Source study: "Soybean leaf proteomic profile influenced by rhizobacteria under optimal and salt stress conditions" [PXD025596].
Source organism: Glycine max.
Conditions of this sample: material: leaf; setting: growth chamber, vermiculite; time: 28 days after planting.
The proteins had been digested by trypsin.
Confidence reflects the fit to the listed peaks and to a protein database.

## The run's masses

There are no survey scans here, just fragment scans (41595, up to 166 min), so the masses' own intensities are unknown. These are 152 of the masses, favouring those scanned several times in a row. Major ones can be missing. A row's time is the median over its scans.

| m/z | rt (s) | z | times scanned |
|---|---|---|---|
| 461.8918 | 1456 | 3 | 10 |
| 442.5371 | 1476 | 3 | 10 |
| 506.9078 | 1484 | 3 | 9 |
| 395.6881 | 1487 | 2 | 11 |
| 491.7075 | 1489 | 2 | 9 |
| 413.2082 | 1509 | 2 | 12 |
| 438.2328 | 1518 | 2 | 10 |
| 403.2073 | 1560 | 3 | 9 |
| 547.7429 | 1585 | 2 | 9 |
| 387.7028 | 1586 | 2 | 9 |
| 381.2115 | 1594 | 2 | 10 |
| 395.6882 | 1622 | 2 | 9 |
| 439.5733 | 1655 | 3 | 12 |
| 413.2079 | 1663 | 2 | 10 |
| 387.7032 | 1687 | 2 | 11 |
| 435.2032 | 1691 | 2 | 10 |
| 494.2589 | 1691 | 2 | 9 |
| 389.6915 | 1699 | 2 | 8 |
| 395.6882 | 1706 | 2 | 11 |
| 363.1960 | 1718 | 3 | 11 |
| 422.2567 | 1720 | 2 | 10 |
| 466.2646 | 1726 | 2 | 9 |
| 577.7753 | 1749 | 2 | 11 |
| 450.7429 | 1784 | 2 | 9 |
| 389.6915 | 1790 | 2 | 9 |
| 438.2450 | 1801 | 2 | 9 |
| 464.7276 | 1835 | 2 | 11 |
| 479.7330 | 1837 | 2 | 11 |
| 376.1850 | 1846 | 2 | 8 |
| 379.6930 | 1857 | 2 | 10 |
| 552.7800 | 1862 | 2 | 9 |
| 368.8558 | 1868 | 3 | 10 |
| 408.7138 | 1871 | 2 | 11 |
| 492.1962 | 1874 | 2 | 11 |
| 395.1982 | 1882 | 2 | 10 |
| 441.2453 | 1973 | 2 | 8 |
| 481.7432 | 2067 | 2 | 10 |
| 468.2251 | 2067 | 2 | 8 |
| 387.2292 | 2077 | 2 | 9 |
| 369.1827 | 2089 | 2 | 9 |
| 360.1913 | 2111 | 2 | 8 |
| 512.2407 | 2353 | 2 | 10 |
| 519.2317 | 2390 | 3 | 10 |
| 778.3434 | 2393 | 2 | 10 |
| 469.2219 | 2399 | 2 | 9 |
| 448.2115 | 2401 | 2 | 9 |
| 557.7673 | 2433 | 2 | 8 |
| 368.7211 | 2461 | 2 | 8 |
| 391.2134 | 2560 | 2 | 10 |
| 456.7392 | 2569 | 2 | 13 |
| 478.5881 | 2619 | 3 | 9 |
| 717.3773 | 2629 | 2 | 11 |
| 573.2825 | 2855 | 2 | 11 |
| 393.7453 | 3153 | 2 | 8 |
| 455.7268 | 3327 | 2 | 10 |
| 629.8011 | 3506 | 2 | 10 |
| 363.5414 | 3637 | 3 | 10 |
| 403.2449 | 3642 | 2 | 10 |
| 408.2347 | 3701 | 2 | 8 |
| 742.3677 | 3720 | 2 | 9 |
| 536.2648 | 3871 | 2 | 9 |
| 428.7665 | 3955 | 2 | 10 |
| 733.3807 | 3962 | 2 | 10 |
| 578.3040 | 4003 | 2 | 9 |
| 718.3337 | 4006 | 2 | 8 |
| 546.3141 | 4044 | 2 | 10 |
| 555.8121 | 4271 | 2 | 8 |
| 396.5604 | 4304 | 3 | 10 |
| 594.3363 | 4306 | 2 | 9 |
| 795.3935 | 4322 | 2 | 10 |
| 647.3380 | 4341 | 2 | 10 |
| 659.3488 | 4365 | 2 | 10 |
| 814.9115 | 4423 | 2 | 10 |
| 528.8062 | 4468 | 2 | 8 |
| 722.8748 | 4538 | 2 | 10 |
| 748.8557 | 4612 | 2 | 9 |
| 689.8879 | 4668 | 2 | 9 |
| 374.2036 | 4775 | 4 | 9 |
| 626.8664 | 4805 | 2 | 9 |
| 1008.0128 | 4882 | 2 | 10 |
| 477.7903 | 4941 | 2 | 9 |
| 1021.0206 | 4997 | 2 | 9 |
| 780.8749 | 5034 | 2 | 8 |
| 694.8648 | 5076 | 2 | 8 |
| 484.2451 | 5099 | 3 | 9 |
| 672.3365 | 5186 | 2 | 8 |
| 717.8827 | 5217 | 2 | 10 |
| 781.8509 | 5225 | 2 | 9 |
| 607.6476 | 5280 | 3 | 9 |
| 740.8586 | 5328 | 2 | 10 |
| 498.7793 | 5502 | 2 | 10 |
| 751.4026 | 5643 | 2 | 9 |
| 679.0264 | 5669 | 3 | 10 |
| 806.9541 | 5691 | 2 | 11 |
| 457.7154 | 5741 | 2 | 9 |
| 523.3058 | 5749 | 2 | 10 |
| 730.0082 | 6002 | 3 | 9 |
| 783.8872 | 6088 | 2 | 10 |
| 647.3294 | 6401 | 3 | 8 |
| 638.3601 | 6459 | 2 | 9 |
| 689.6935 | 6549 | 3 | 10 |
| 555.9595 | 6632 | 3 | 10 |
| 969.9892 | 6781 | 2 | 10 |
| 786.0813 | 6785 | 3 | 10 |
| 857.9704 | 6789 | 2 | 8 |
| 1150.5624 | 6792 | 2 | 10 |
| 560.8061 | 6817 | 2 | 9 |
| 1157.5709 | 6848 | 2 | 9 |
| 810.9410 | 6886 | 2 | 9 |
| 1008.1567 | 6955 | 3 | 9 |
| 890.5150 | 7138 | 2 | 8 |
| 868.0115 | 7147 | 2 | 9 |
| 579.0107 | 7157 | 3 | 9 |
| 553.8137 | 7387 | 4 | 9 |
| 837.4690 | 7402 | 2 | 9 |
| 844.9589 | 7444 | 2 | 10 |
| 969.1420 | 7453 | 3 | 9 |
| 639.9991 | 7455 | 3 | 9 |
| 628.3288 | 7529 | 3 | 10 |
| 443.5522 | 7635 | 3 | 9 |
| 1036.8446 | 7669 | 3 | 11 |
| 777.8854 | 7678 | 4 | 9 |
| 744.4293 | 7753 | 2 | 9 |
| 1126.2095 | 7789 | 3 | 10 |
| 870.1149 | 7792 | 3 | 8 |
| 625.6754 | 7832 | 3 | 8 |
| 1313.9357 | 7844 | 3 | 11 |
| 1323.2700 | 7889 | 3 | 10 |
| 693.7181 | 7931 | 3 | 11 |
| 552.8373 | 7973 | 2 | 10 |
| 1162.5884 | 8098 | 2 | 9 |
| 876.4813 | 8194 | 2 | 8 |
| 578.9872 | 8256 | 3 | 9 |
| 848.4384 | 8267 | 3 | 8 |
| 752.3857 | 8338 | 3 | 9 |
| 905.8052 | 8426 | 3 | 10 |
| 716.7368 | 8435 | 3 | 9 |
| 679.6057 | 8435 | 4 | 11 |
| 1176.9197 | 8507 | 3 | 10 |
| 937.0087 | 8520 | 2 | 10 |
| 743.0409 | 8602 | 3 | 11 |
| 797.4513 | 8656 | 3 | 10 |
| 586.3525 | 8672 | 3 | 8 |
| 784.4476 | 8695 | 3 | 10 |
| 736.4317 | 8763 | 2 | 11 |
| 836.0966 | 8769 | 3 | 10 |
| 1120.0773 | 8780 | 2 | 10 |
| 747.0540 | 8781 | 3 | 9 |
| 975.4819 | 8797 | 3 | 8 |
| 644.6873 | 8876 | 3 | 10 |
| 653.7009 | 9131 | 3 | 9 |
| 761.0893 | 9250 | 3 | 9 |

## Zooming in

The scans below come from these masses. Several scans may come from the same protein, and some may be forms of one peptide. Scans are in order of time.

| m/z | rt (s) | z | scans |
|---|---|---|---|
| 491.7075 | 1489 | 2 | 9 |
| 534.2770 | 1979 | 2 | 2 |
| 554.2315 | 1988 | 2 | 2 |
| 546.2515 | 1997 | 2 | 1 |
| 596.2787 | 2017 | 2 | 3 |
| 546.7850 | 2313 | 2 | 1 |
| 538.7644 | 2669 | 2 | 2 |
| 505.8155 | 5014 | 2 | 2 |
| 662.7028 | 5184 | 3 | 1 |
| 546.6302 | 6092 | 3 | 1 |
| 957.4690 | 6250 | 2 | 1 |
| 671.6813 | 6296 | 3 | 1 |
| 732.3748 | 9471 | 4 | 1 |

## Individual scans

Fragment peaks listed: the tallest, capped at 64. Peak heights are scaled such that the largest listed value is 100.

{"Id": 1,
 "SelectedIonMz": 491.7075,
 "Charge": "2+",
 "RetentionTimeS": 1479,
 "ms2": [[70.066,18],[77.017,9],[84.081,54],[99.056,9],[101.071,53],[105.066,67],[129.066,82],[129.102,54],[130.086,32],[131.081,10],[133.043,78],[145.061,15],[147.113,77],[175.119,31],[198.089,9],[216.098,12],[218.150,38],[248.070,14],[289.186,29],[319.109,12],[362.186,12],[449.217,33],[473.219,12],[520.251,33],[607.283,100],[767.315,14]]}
First choice: AGSC[Carbamidomethyl]SAC[Carbamidomethyl]AAK
Posterior probability: 0.99
Source protein: Ferredoxin (LOC100807723, K7LVE8)
Peak labels: {"607.283": "y6", "129.066": "b2", "133.043": "imm(C(cam))", "147.113": "y1", "84.081": "imm(K-NH3)", "129.102": "y1-H2O", "101.071": "a2", "218.150": "y2", "449.217": "y4", "520.251": "y5", "130.086": "y1-NH3", "289.186": "y3", "145.061": "int GS", "767.315": "y7", "248.070": "int SC[Carbamidomethyl]", "319.109": "int C[Carbamidomethyl]SA", "216.098": "b3", "198.089": "b3-H2O"}

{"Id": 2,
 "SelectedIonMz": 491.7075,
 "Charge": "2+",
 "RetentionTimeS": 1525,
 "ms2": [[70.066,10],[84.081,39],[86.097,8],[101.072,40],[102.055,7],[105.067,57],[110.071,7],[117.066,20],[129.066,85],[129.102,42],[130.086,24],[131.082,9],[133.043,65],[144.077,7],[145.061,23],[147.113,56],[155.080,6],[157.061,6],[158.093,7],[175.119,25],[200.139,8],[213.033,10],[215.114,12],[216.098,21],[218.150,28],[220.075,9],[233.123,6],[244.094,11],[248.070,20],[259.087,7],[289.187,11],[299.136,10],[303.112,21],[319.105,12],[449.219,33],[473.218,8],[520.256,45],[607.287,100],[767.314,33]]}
Same precursor as scan 1. Shared peaks include that scan's b3, y1, y2, y3, y4, y5, y6 and y7.
First choice: AGSC[Carbamidomethyl]SAC[Carbamidomethyl]AAK
Posterior probability: 0.99
Source protein: Ferredoxin (LOC100807723, K7LVE8)
Peak labels: {"607.287": "y6", "129.066": "b2", "133.043": "imm(C(cam))", "147.113": "y1", "520.256": "y5", "129.102": "y1-H2O", "101.072": "a2", "84.081": "imm(K-NH3)", "767.314": "y7", "449.219": "y4", "218.150": "y2", "130.086": "y1-NH3", "145.061": "int GS", "303.112": "int AC[Carbamidomethyl]A", "216.098": "b3", "248.070": "int SC[Carbamidomethyl]", "117.066": "int GS-CO", "319.105": "int C[Carbamidomethyl]SA", "289.187": "y3", "220.075": "int SC[Carbamidomethyl]-CO", "200.139": "y2-H2O"}

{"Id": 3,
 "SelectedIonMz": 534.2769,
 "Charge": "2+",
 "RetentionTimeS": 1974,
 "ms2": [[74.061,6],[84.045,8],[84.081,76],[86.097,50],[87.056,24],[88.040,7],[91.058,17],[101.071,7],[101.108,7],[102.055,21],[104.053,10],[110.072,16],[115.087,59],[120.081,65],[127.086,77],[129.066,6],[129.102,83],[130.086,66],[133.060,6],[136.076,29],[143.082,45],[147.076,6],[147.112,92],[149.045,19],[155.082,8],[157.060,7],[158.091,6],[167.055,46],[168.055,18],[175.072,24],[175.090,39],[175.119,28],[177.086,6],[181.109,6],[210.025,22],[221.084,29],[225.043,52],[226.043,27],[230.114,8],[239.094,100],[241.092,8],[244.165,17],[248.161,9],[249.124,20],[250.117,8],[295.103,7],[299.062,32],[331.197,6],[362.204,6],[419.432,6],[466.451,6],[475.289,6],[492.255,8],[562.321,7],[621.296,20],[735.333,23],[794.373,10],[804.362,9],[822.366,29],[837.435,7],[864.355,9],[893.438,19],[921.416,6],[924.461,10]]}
First choice: RYTAENSVK
Posterior probability: 0.98
Source protein: Inosine/uridine-preferring nucleoside hydrolase domain-containing protein (GLYMA_17G021400, I1MRC4)
Peak labels: {"147.112": "y1", "129.102": "y1-H2O", "84.081": "imm(K-NH3)", "130.086": "y1-NH3", "136.076": "imm(Y)", "822.366": "b7", "87.056": "imm(N)", "735.333": "b6", "102.055": "imm(E)", "621.296": "b5", "893.438": "y8-H2O", "794.373": "a7", "804.362": "b7-H2O", "84.045": "imm(E-H2O)", "492.255": "b4", "101.108": "imm(K)", "74.061": "imm(T)"}

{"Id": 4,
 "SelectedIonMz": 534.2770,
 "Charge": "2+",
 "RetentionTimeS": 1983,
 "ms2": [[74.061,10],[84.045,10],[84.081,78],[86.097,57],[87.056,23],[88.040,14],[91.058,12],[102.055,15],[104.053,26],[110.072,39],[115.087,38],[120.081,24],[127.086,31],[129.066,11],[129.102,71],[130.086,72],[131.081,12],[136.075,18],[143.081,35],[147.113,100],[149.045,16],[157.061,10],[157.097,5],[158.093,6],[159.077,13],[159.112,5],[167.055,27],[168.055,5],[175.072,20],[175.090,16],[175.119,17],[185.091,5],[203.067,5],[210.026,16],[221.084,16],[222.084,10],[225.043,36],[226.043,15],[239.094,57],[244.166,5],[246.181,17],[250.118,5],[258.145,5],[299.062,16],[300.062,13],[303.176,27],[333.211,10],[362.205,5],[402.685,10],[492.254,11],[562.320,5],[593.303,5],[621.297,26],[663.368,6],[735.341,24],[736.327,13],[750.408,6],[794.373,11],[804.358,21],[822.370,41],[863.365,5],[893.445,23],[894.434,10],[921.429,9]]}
Same precursor as scan 3 and at about the same time. Recurring here: that scan's b4, b5, b6, b7 and y1.
First choice: RYTAENSVK
Posterior probability: 0.99
Source protein: Inosine/uridine-preferring nucleoside hydrolase domain-containing protein (GLYMA_17G021400, I1MRC4)
Peak labels: {"147.113": "y1", "84.081": "imm(K-NH3)", "130.086": "y1-NH3", "129.102": "y1-H2O", "822.370": "b7", "621.297": "b5", "735.341": "b6", "87.056": "imm(N)", "893.445": "y8-H2O", "804.358": "b7-H2O", "136.075": "imm(Y)", "246.181": "y2", "102.055": "imm(E)", "492.254": "b4", "794.373": "a7", "84.045": "imm(E-H2O)", "74.061": "imm(T)", "402.685": "b7-H2O 2+", "333.211": "y3", "921.429": "b8", "593.303": "a5"}

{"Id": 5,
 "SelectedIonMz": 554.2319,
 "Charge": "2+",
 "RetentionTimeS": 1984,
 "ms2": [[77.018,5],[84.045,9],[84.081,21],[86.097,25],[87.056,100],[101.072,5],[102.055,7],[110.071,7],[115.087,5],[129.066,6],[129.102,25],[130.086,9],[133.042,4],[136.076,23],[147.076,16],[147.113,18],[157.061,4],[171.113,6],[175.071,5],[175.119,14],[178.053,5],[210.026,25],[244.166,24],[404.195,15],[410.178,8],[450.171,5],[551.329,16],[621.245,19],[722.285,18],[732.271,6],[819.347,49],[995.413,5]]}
First choice: SSNPTGC[Carbamidomethyl]C[Carbamidomethyl]PK
Posterior probability: 0.99
Source protein: Inosine/uridine-preferring nucleoside hydrolase domain-containing protein (GLYMA_17G021400, I1MRC4)
Peak labels: {"87.056": "imm(N)", "819.347": "y7", "129.102": "y1-H2O", "244.166": "y2", "84.081": "imm(K-NH3)", "621.245": "y5", "722.285": "y6", "147.113": "y1", "147.076": "a2", "404.195": "y3", "130.086": "y1-NH3", "410.178": "y7 2+", "175.071": "b2", "133.042": "imm(C(cam))", "157.061": "b2-H2O"}

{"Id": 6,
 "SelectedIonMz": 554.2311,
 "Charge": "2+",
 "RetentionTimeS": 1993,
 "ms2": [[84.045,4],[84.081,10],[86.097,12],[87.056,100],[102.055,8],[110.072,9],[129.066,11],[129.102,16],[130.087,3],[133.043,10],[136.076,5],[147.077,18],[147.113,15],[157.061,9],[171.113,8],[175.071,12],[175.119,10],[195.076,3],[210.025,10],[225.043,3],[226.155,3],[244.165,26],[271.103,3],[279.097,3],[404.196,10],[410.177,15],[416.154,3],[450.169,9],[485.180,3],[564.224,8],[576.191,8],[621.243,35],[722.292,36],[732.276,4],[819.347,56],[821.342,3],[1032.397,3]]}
The same precursor as scan 5 and at about the same time. Shared peaks include scan 5's b2, y1, y2, y3, y5, y6, y7 and y7 2+.
First choice: SSNPTGC[Carbamidomethyl]C[Carbamidomethyl]PK
Posterior probability: 0.99
Source protein: Inosine/uridine-preferring nucleoside hydrolase domain-containing protein (GLYMA_17G021400, I1MRC4)
Peak labels: {"87.056": "imm(N)", "819.347": "y7", "722.292": "y6", "621.243": "y5", "244.165": "y2", "147.077": "a2", "129.102": "y1-H2O", "147.113": "y1", "410.177": "y7 2+", "175.071": "b2", "404.196": "y3", "133.043": "imm(C(cam))", "84.081": "imm(K-NH3)", "157.061": "b2-H2O", "576.191": "int PTGC[Carbamidomethyl]C[Carbamidomethyl]", "564.224": "y4", "130.087": "y1-NH3", "271.103": "b3-H2O", "226.155": "y2-H2O"}

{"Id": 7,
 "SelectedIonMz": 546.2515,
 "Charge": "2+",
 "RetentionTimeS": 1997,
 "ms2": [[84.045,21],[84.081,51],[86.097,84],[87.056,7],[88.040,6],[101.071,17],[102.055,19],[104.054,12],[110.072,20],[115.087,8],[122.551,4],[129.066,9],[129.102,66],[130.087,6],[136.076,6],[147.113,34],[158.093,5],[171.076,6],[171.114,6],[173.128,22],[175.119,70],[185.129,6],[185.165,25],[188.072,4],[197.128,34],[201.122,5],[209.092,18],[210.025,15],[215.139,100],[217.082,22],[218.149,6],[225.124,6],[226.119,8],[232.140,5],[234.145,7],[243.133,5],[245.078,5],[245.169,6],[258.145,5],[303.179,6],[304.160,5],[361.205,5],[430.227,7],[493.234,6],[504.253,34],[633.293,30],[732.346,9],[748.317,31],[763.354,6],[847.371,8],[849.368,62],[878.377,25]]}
First choice: EITDESNQR
Posterior probability: 0.99
Source protein: Dentin sialophosphoprotein-like (LOC102661936, K7KPK3)
Peak labels: {"215.139": "a2", "86.097": "imm(L/I)", "175.119": "y1", "849.368": "y7", "504.253": "y4", "748.317": "y6", "633.293": "y5", "217.082": "int TD", "84.045": "imm(E-H2O)", "102.055": "a1", "101.071": "imm(Q)", "87.056": "imm(N)", "303.179": "y2", "88.040": "imm(D)", "225.124": "b2-H2O", "243.133": "b2", "158.093": "y1-NH3", "245.078": "int DE"}

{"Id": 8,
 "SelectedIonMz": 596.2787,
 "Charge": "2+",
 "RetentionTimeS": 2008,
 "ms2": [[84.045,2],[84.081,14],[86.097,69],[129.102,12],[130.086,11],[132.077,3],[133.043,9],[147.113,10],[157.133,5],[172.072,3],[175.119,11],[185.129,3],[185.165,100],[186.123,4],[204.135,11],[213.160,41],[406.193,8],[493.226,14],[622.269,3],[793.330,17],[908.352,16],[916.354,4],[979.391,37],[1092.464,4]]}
First choice: VLADGNESSDGK
Posterior probability: 0.99
Source protein: Inosine/uridine-preferring nucleoside hydrolase domain-containing protein (GLYMA_17G021400, I1MRC4)
Peak labels: {"185.165": "a2", "86.097": "imm(L/I)", "213.160": "b2", "979.391": "y10", "793.330": "y8", "908.352": "y9", "493.226": "y5", "84.081": "imm(K-NH3)", "129.102": "y1-H2O", "204.135": "y2", "130.086": "y1-NH3", "147.113": "y1", "406.193": "y4", "157.133": "int LA-CO", "1092.464": "y11", "186.123": "y2-H2O", "185.129": "int LA", "172.072": "int GN", "622.269": "y6", "84.045": "imm(E-H2O)"}

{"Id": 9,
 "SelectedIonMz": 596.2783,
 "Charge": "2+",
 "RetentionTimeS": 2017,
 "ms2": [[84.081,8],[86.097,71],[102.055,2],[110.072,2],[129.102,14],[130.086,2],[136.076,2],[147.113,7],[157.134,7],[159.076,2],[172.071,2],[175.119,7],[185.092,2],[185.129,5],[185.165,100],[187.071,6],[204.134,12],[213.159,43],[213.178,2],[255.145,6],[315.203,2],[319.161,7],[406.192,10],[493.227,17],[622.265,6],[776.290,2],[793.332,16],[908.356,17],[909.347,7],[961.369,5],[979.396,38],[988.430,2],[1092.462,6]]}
The same precursor as scan 8 and at about the same time. Shared peaks include that scan's y1, y2, y4, y5, y6, y8, y9 and y10.
First choice: VLADGNESSDGK
Posterior probability: 0.99
Source protein: Inosine/uridine-preferring nucleoside hydrolase domain-containing protein (GLYMA_17G021400, I1MRC4)
Peak labels: {"185.165": "a2", "86.097": "imm(L/I)", "213.159": "b2", "979.396": "y10", "493.227": "y5", "908.356": "y9", "793.332": "y8", "129.102": "y1-H2O", "204.134": "y2", "406.192": "y4", "84.081": "imm(K-NH3)", "319.161": "y3", "147.113": "y1", "157.134": "int LA-CO", "622.265": "y6", "187.071": "int AD", "185.129": "int LA", "988.430": "b10", "159.076": "int AD-CO", "130.086": "y1-NH3", "172.071": "int GN", "102.055": "imm(E)"}

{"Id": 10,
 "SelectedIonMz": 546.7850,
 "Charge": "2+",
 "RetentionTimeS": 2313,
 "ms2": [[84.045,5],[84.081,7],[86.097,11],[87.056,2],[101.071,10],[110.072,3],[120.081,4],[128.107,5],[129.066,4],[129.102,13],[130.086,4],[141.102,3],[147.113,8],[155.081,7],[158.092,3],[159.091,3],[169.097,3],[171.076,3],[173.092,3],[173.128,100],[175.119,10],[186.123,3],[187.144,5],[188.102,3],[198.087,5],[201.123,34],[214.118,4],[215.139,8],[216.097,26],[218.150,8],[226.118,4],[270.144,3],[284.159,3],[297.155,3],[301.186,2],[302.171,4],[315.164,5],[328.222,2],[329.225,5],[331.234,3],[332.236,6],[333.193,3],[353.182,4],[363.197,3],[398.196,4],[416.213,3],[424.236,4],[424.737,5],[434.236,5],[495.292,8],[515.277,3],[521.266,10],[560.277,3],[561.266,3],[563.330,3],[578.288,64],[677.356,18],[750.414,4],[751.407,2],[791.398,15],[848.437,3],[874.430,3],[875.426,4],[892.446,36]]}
First choice: TVTNVGSATSR
Posterior probability: 0.99
Source protein: Cucumisin (GLYMA_14G064500, A0A368UIA9)
Peak labels: {"173.128": "a2", "578.288": "y6", "892.446": "y9", "201.123": "b2", "216.097": "int TN", "677.356": "y7", "791.398": "y8", "175.119": "y1", "521.266": "y5", "155.081": "int AT-H2O", "434.236": "y4", "315.164": "int VTN", "198.087": "int TN-H2O", "875.426": "y9-NH3", "214.118": "int NV", "302.171": "b3", "416.213": "b4", "186.123": "int NV-CO", "284.159": "b3-H2O", "188.102": "int TN-CO", "173.092": "int AT", "158.092": "y1-NH3", "560.277": "y6-H2O", "363.197": "y3", "515.277": "b5", "874.430": "y9-H2O", "297.155": "int VTN-H2O", "561.266": "y6-NH3", "87.056": "imm(N)"}

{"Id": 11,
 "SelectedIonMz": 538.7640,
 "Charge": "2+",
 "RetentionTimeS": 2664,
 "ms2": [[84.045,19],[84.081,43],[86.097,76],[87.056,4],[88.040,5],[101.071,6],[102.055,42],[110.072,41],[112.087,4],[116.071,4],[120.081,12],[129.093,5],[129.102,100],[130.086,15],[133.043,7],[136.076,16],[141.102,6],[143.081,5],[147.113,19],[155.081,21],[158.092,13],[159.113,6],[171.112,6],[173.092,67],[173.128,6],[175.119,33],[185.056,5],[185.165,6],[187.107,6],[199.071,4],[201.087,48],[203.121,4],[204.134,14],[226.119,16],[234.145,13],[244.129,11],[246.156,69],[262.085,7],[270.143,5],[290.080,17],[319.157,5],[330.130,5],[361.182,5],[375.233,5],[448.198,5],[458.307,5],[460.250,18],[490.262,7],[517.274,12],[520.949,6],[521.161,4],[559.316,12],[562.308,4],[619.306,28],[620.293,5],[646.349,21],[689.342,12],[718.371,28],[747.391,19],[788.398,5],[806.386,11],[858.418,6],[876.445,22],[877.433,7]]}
First choice: AEETSVVDAR
Posterior probability: 0.99
Source protein: Dentin sialophosphoprotein-like (LOC102661936, K7KPK3)
Peak labels: {"246.156": "y2", "173.092": "a2", "201.087": "b2", "102.055": "imm(E)", "175.119": "y1", "876.445": "y8", "646.349": "y6", "747.391": "y7", "84.045": "imm(E-H2O)", "460.250": "y4", "158.092": "y1-NH3", "559.316": "y5", "361.182": "y3", "330.130": "b3", "88.040": "imm(D)", "112.087": "imm(R-NH3)"}

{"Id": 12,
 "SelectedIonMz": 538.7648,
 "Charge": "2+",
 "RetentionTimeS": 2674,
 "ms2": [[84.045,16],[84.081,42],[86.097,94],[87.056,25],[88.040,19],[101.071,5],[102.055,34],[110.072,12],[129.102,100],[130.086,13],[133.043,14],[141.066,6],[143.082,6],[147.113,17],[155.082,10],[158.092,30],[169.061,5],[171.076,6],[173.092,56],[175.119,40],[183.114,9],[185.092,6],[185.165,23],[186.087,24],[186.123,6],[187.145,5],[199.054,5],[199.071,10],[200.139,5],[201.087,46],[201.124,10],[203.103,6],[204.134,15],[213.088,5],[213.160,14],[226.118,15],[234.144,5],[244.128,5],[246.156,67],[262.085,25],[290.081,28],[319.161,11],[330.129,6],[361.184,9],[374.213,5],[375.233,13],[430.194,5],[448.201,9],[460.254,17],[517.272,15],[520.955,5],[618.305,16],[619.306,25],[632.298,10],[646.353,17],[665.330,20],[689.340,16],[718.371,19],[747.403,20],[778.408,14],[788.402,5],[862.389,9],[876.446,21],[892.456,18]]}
Same precursor as scan 11 and at about the same time. The peaks in common include that scan's b3, y1, y2, y3, y4, y6, y7 and y8.
First choice: AEETSVVDAR
Posterior probability: 0.99
Source protein: Dentin sialophosphoprotein-like (LOC102661936, K7KPK3)
Peak labels: {"246.156": "y2", "173.092": "a2", "201.087": "b2", "175.119": "y1", "102.055": "imm(E)", "158.092": "y1-NH3", "876.446": "y8", "747.403": "y7", "88.040": "imm(D)", "646.353": "y6", "460.254": "y4", "84.045": "imm(E-H2O)", "361.184": "y3", "330.129": "b3"}

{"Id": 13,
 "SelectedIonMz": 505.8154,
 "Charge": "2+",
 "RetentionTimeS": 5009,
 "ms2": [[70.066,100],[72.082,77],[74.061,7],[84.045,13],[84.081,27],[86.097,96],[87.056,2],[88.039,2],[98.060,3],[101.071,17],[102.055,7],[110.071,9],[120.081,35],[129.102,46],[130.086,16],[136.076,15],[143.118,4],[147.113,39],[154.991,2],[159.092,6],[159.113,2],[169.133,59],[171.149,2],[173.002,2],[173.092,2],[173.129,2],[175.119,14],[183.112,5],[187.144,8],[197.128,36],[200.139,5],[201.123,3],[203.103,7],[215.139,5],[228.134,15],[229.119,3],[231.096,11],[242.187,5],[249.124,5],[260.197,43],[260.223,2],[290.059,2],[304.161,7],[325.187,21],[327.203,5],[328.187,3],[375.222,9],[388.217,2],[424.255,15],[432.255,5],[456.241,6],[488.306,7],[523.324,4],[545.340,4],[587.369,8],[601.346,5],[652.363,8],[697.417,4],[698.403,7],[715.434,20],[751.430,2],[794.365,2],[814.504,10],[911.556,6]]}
First choice: VPVQVIDLK
Posterior probability: 0.99
Source protein: Inosine/uridine-preferring nucleoside hydrolase domain-containing protein (GLYMA_17G021400, I1MRC4)
Peak labels: {"70.066": "imm(P)", "86.097": "imm(L/I)", "72.082": "imm(V)", "169.133": "a2", "129.102": "y1-H2O", "260.197": "y2", "147.113": "y1", "197.128": "b2", "84.081": "imm(K-NH3)", "325.187": "int PVQ", "715.434": "y6", "101.071": "imm(Q)", "130.086": "y1-NH3", "424.255": "b4", "228.134": "int VQ", "84.045": "imm(Q-NH3)", "814.504": "y7", "375.222": "y3", "652.363": "int PVQVID", "587.369": "y5", "698.403": "y6-NH3", "488.306": "y4", "911.556": "y8", "456.241": "int QVID", "242.187": "y2-H2O", "327.203": "int VQV", "200.139": "int VQ-CO", "697.417": "y6-H2O", "523.324": "b5", "328.187": "int VID", "229.119": "int ID", "201.123": "int ID-CO", "751.430": "b7", "88.039": "imm(D)"}

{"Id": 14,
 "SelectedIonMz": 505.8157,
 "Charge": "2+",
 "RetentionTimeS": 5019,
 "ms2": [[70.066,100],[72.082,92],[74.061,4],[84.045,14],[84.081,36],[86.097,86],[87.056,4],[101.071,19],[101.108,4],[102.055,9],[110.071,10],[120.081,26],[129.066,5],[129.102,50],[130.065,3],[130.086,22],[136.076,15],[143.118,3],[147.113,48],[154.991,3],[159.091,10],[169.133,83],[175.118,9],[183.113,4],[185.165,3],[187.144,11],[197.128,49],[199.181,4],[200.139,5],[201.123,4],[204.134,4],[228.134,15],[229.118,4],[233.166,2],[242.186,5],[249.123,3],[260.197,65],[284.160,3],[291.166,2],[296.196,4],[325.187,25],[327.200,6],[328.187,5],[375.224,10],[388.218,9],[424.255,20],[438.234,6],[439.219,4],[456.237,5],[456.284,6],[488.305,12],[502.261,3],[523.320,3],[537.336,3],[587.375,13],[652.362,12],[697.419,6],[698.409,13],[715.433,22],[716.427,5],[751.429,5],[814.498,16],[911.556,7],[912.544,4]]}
The same precursor as scan 13 and at about the same time. Shared peaks include that scan's y1, y2, y3, y4, y5, y6, y7 and y8.
First choice: VPVQVIDLK
Posterior probability: 0.99
Source protein: Inosine/uridine-preferring nucleoside hydrolase domain-containing protein (GLYMA_17G021400, I1MRC4)
Peak labels: {"70.066": "imm(P)", "72.082": "imm(V)", "86.097": "imm(L/I)", "169.133": "a2", "260.197": "y2", "129.102": "y1-H2O", "197.128": "b2", "147.113": "y1", "84.081": "imm(K-NH3)", "325.187": "int PVQ", "715.433": "y6", "130.086": "y1-NH3", "424.255": "b4", "101.071": "imm(Q)", "814.498": "y7", "228.134": "int VQ", "84.045": "imm(Q-NH3)", "698.409": "y6-NH3", "587.375": "y5", "488.305": "y4", "652.362": "int PVQVID", "375.224": "y3", "911.556": "y8", "456.284": "y8 2+", "327.200": "int VQV", "697.419": "y6-H2O", "200.139": "int VQ-CO", "751.429": "b7", "328.187": "int VID", "242.186": "y2-H2O", "296.196": "b3", "229.118": "int ID", "101.108": "imm(K)", "201.123": "int ID-CO", "523.320": "b5", "537.336": "int PVQVI"}

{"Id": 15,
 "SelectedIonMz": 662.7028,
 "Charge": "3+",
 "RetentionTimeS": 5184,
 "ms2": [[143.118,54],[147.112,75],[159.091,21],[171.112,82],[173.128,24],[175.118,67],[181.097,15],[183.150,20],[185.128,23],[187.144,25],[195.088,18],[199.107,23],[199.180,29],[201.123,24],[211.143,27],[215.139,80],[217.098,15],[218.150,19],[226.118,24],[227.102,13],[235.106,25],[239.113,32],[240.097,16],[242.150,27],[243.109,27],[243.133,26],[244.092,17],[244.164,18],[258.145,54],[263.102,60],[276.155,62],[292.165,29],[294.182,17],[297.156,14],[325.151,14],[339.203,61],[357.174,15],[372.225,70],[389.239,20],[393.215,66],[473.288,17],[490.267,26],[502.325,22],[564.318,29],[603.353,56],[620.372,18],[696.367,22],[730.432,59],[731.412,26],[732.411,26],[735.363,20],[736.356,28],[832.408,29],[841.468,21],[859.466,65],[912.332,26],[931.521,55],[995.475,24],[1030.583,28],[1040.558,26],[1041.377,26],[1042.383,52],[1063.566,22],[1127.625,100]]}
First choice: KYTPLQQPTAQEVLIEK
Posterior probability: 0.99
Source protein: Inosine/uridine-preferring nucleoside hydrolase domain-containing protein (GLYMA_17G021400, I1MRC4)
Peak labels: {"1127.625": "y10", "147.112": "y1", "393.215": "b3", "859.466": "b7", "276.155": "y2", "339.203": "int PLQ", "730.432": "y6", "603.353": "b5", "258.145": "y2-H2O", "564.318": "y10 2+", "292.165": "b2", "1030.583": "y9", "490.267": "b4", "1040.558": "b9-NH3", "731.412": "b6", "502.325": "y4", "841.468": "b7-H2O", "389.239": "y3", "357.174": "int QEV"}

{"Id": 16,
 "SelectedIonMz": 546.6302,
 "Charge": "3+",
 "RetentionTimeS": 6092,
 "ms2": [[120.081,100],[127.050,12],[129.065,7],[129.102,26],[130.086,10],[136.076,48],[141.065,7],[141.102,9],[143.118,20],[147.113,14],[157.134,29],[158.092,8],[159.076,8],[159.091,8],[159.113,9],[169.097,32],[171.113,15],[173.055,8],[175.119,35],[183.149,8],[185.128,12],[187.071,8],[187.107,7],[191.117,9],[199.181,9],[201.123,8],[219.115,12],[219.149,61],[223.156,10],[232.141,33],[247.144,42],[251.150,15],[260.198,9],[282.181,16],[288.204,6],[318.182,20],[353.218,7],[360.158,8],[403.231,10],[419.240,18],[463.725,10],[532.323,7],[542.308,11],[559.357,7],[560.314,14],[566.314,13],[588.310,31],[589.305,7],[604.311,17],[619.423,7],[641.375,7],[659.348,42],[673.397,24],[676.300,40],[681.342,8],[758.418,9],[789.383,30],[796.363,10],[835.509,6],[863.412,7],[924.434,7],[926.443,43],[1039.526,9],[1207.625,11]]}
First choice: VFALPAIHISQNDGR
Posterior probability: 0.99
Source protein: Cucumisin (GLYMA_14G064500, A0A368UIA9)
Peak labels: {"120.081": "imm(F)", "219.149": "a2", "926.443": "y8", "247.144": "b2", "676.300": "y6", "175.119": "y1", "232.141": "y2", "169.097": "int PA", "789.383": "y7", "157.134": "int AL-CO", "318.182": "b3", "419.240": "int PAIH", "604.311": "y11 2+", "282.181": "int ALP", "251.150": "int IH", "185.128": "int AL", "1207.625": "y11", "463.725": "y8 2+", "223.156": "int IH-CO", "141.102": "int PA-CO", "1039.526": "y9", "201.123": "int IS", "158.092": "y1-NH3", "173.055": "int DG", "532.323": "int PAIHI", "353.218": "int ALPA"}

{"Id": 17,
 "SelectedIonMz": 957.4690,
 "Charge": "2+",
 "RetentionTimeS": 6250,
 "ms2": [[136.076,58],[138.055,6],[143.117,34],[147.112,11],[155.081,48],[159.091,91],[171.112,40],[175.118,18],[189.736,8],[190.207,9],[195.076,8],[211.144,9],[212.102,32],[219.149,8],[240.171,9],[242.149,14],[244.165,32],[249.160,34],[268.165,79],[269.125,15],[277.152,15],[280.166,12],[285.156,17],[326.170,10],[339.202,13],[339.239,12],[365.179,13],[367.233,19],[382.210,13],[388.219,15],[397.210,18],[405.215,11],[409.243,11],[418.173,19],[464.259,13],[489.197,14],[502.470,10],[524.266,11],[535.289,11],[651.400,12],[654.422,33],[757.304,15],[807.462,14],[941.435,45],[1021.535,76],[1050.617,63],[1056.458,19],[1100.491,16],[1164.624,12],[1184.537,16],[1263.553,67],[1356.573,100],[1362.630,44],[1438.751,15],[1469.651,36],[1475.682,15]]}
First choice: AVNPGLVYDANEFDYVK
Posterior probability: 0.99
Source protein: Cucumisin (GLYMA_14G064500, A0A368UIA9)
Peak labels: {"268.165": "int PGL", "1263.553": "y10", "136.076": "imm(Y)", "1362.630": "y11", "171.112": "b2", "143.117": "a2", "367.233": "int PGLV", "285.156": "b3", "1100.491": "y9", "1475.682": "y12", "269.125": "int NPG", "382.210": "b4", "365.179": "b4-NH3", "409.243": "y3", "524.266": "y4", "147.112": "y1", "535.289": "b6-NH3"}

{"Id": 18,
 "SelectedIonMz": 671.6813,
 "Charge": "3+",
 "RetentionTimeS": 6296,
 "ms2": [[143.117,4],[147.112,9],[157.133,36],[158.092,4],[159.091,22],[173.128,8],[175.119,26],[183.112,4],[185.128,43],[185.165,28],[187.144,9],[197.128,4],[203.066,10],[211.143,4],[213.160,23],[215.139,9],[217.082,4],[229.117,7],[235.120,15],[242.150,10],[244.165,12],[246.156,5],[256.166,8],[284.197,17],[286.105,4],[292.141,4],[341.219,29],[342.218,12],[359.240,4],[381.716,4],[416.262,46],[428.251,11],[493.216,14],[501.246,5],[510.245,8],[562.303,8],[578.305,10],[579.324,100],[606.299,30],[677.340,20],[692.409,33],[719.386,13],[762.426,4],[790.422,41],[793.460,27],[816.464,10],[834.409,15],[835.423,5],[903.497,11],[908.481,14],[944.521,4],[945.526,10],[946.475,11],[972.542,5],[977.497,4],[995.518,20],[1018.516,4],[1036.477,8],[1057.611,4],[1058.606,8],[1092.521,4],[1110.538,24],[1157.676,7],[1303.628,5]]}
First choice: AIPHGSGGLLDSDTLYGLAR
Posterior probability: 0.90
Source protein: Inosine/uridine-preferring nucleoside hydrolase domain-containing protein (GLYMA_17G021400, I1MRC4)
Peak labels: {"579.324": "y5", "416.262": "y4", "185.128": "b2", "790.422": "b9", "157.133": "a2", "692.409": "y6", "793.460": "y7", "175.119": "y1", "1110.538": "y10", "995.518": "y9", "677.340": "b8", "235.120": "int PH", "493.216": "int PHGSGG", "908.481": "y8", "342.218": "y3-NH3", "903.497": "b10", "242.150": "int GLA", "203.066": "int DS", "215.139": "int TL", "187.144": "int TL-CO", "562.303": "y5-NH3", "229.117": "int LD", "246.156": "y2", "1303.628": "b14-H2O", "762.426": "a9", "211.143": "int IP", "197.128": "int TL-H2O", "1092.521": "y10-H2O", "977.497": "y9-H2O", "217.082": "int DT", "292.141": "int PHG", "359.240": "y3", "158.092": "y1-NH3"}
Probably mixed in: IAVIQFQISPPK, 2+, precursor 670.90. Ions: y1 147.112, y2 244.165, b3 284.197, y3 341.219, y4 428.251, y7 816.464, y8 944.521, y9 1057.611

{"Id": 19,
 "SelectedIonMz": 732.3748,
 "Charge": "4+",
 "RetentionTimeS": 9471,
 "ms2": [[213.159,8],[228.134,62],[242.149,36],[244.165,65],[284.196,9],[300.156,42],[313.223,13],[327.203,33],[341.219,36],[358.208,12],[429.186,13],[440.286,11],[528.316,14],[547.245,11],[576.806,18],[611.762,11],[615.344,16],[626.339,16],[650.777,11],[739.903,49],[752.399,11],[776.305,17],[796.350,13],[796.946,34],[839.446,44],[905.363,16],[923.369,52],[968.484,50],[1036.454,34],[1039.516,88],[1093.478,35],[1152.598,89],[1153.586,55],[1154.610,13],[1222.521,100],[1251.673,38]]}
First choice: YQHMDTFLGEILGAVVLAESHSGLNPK
Posterior probability: 0.99
Source protein: Inosine/uridine-preferring nucleoside hydrolase domain-containing protein (GLYMA_17G021400, I1MRC4)
Peak labels: {"1222.521": "b10", "1152.598": "y11", "1039.516": "y10", "244.165": "y2", "228.134": "int LN", "923.369": "b7", "968.484": "y9", "739.903": "y15 2+", "839.446": "y8", "300.156": "int LGE", "1251.673": "y12", "242.149": "int LGA", "341.219": "int LGAV", "1093.478": "b9", "1036.454": "b8", "327.203": "int GAVV", "576.806": "y11 2+", "776.305": "b6", "905.363": "b7-H2O", "626.339": "y12 2+", "615.344": "y6", "528.316": "y5", "429.186": "b3", "358.208": "y3", "752.399": "y7", "547.245": "b9 2+", "611.762": "b10 2+", "284.196": "int ILG", "213.159": "int VL"}

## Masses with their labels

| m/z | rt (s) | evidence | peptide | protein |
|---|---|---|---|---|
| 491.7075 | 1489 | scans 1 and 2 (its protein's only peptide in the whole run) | AGSC[Carbamidomethyl]SAC[Carbamidomethyl]AAK | Ferredoxin (K7LVE8) (rests on one peptide) |
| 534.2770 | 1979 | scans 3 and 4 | RYTAENSVK | Inosine/uridine-preferring nucleoside hydrolase domain-containing protein (I1MRC4) |
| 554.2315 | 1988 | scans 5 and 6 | SSNPTGC[Carbamidomethyl]C[Carbamidomethyl]PK | Inosine/uridine-preferring nucleoside hydrolase domain-containing protein (I1MRC4) |
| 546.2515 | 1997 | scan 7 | EITDESNQR | Dentin sialophosphoprotein-like (K7KPK3) |
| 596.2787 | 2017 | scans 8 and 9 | VLADGNESSDGK | Inosine/uridine-preferring nucleoside hydrolase domain-containing protein (I1MRC4) |
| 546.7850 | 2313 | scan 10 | TVTNVGSATSR | Cucumisin (A0A368UIA9) |
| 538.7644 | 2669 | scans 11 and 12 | AEETSVVDAR | Dentin sialophosphoprotein-like (K7KPK3) |
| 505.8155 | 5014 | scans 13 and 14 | VPVQVIDLK | Inosine/uridine-preferring nucleoside hydrolase domain-containing protein (I1MRC4) |
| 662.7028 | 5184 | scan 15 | KYTPLQQPTAQEVLIEK | Inosine/uridine-preferring nucleoside hydrolase domain-containing protein (I1MRC4) |
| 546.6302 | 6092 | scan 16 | VFALPAIHISQNDGR | Cucumisin (A0A368UIA9) |
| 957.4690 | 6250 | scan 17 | AVNPGLVYDANEFDYVK | Cucumisin (A0A368UIA9) |
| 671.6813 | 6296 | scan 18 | AIPHGSGGLLDSDTLYGLAR | Inosine/uridine-preferring nucleoside hydrolase domain-containing protein (I1MRC4) |
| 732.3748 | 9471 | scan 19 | YQHMDTFLGEILGAVVLAESHSGLNPK | Inosine/uridine-preferring nucleoside hydrolase domain-containing protein (I1MRC4) |

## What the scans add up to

- Scans 3, 4, 5, 6, 8, 9, 13, 14, 15, 18 and 19: 7 peptides of Inosine/uridine-preferring nucleoside hydrolase domain-containing protein (GLYMA_17G021400, I1MRC4). These scans cover residues 157-173, 216-225, 518-526, 584-603, 611-619, 777-803 and 811-822 of its 878 residues.
- Scans 7, 11 and 12: 2 peptides of Dentin sialophosphoprotein-like (LOC102661936, K7KPK3). These scans cover residues 69-78 and 246-254 of its 655 residues.
- Scans 10, 16 and 17: 3 peptides of Cucumisin (GLYMA_14G064500, A0A368UIA9). These scans cover residues 391-405, 549-565 and 620-630 of its 645 residues.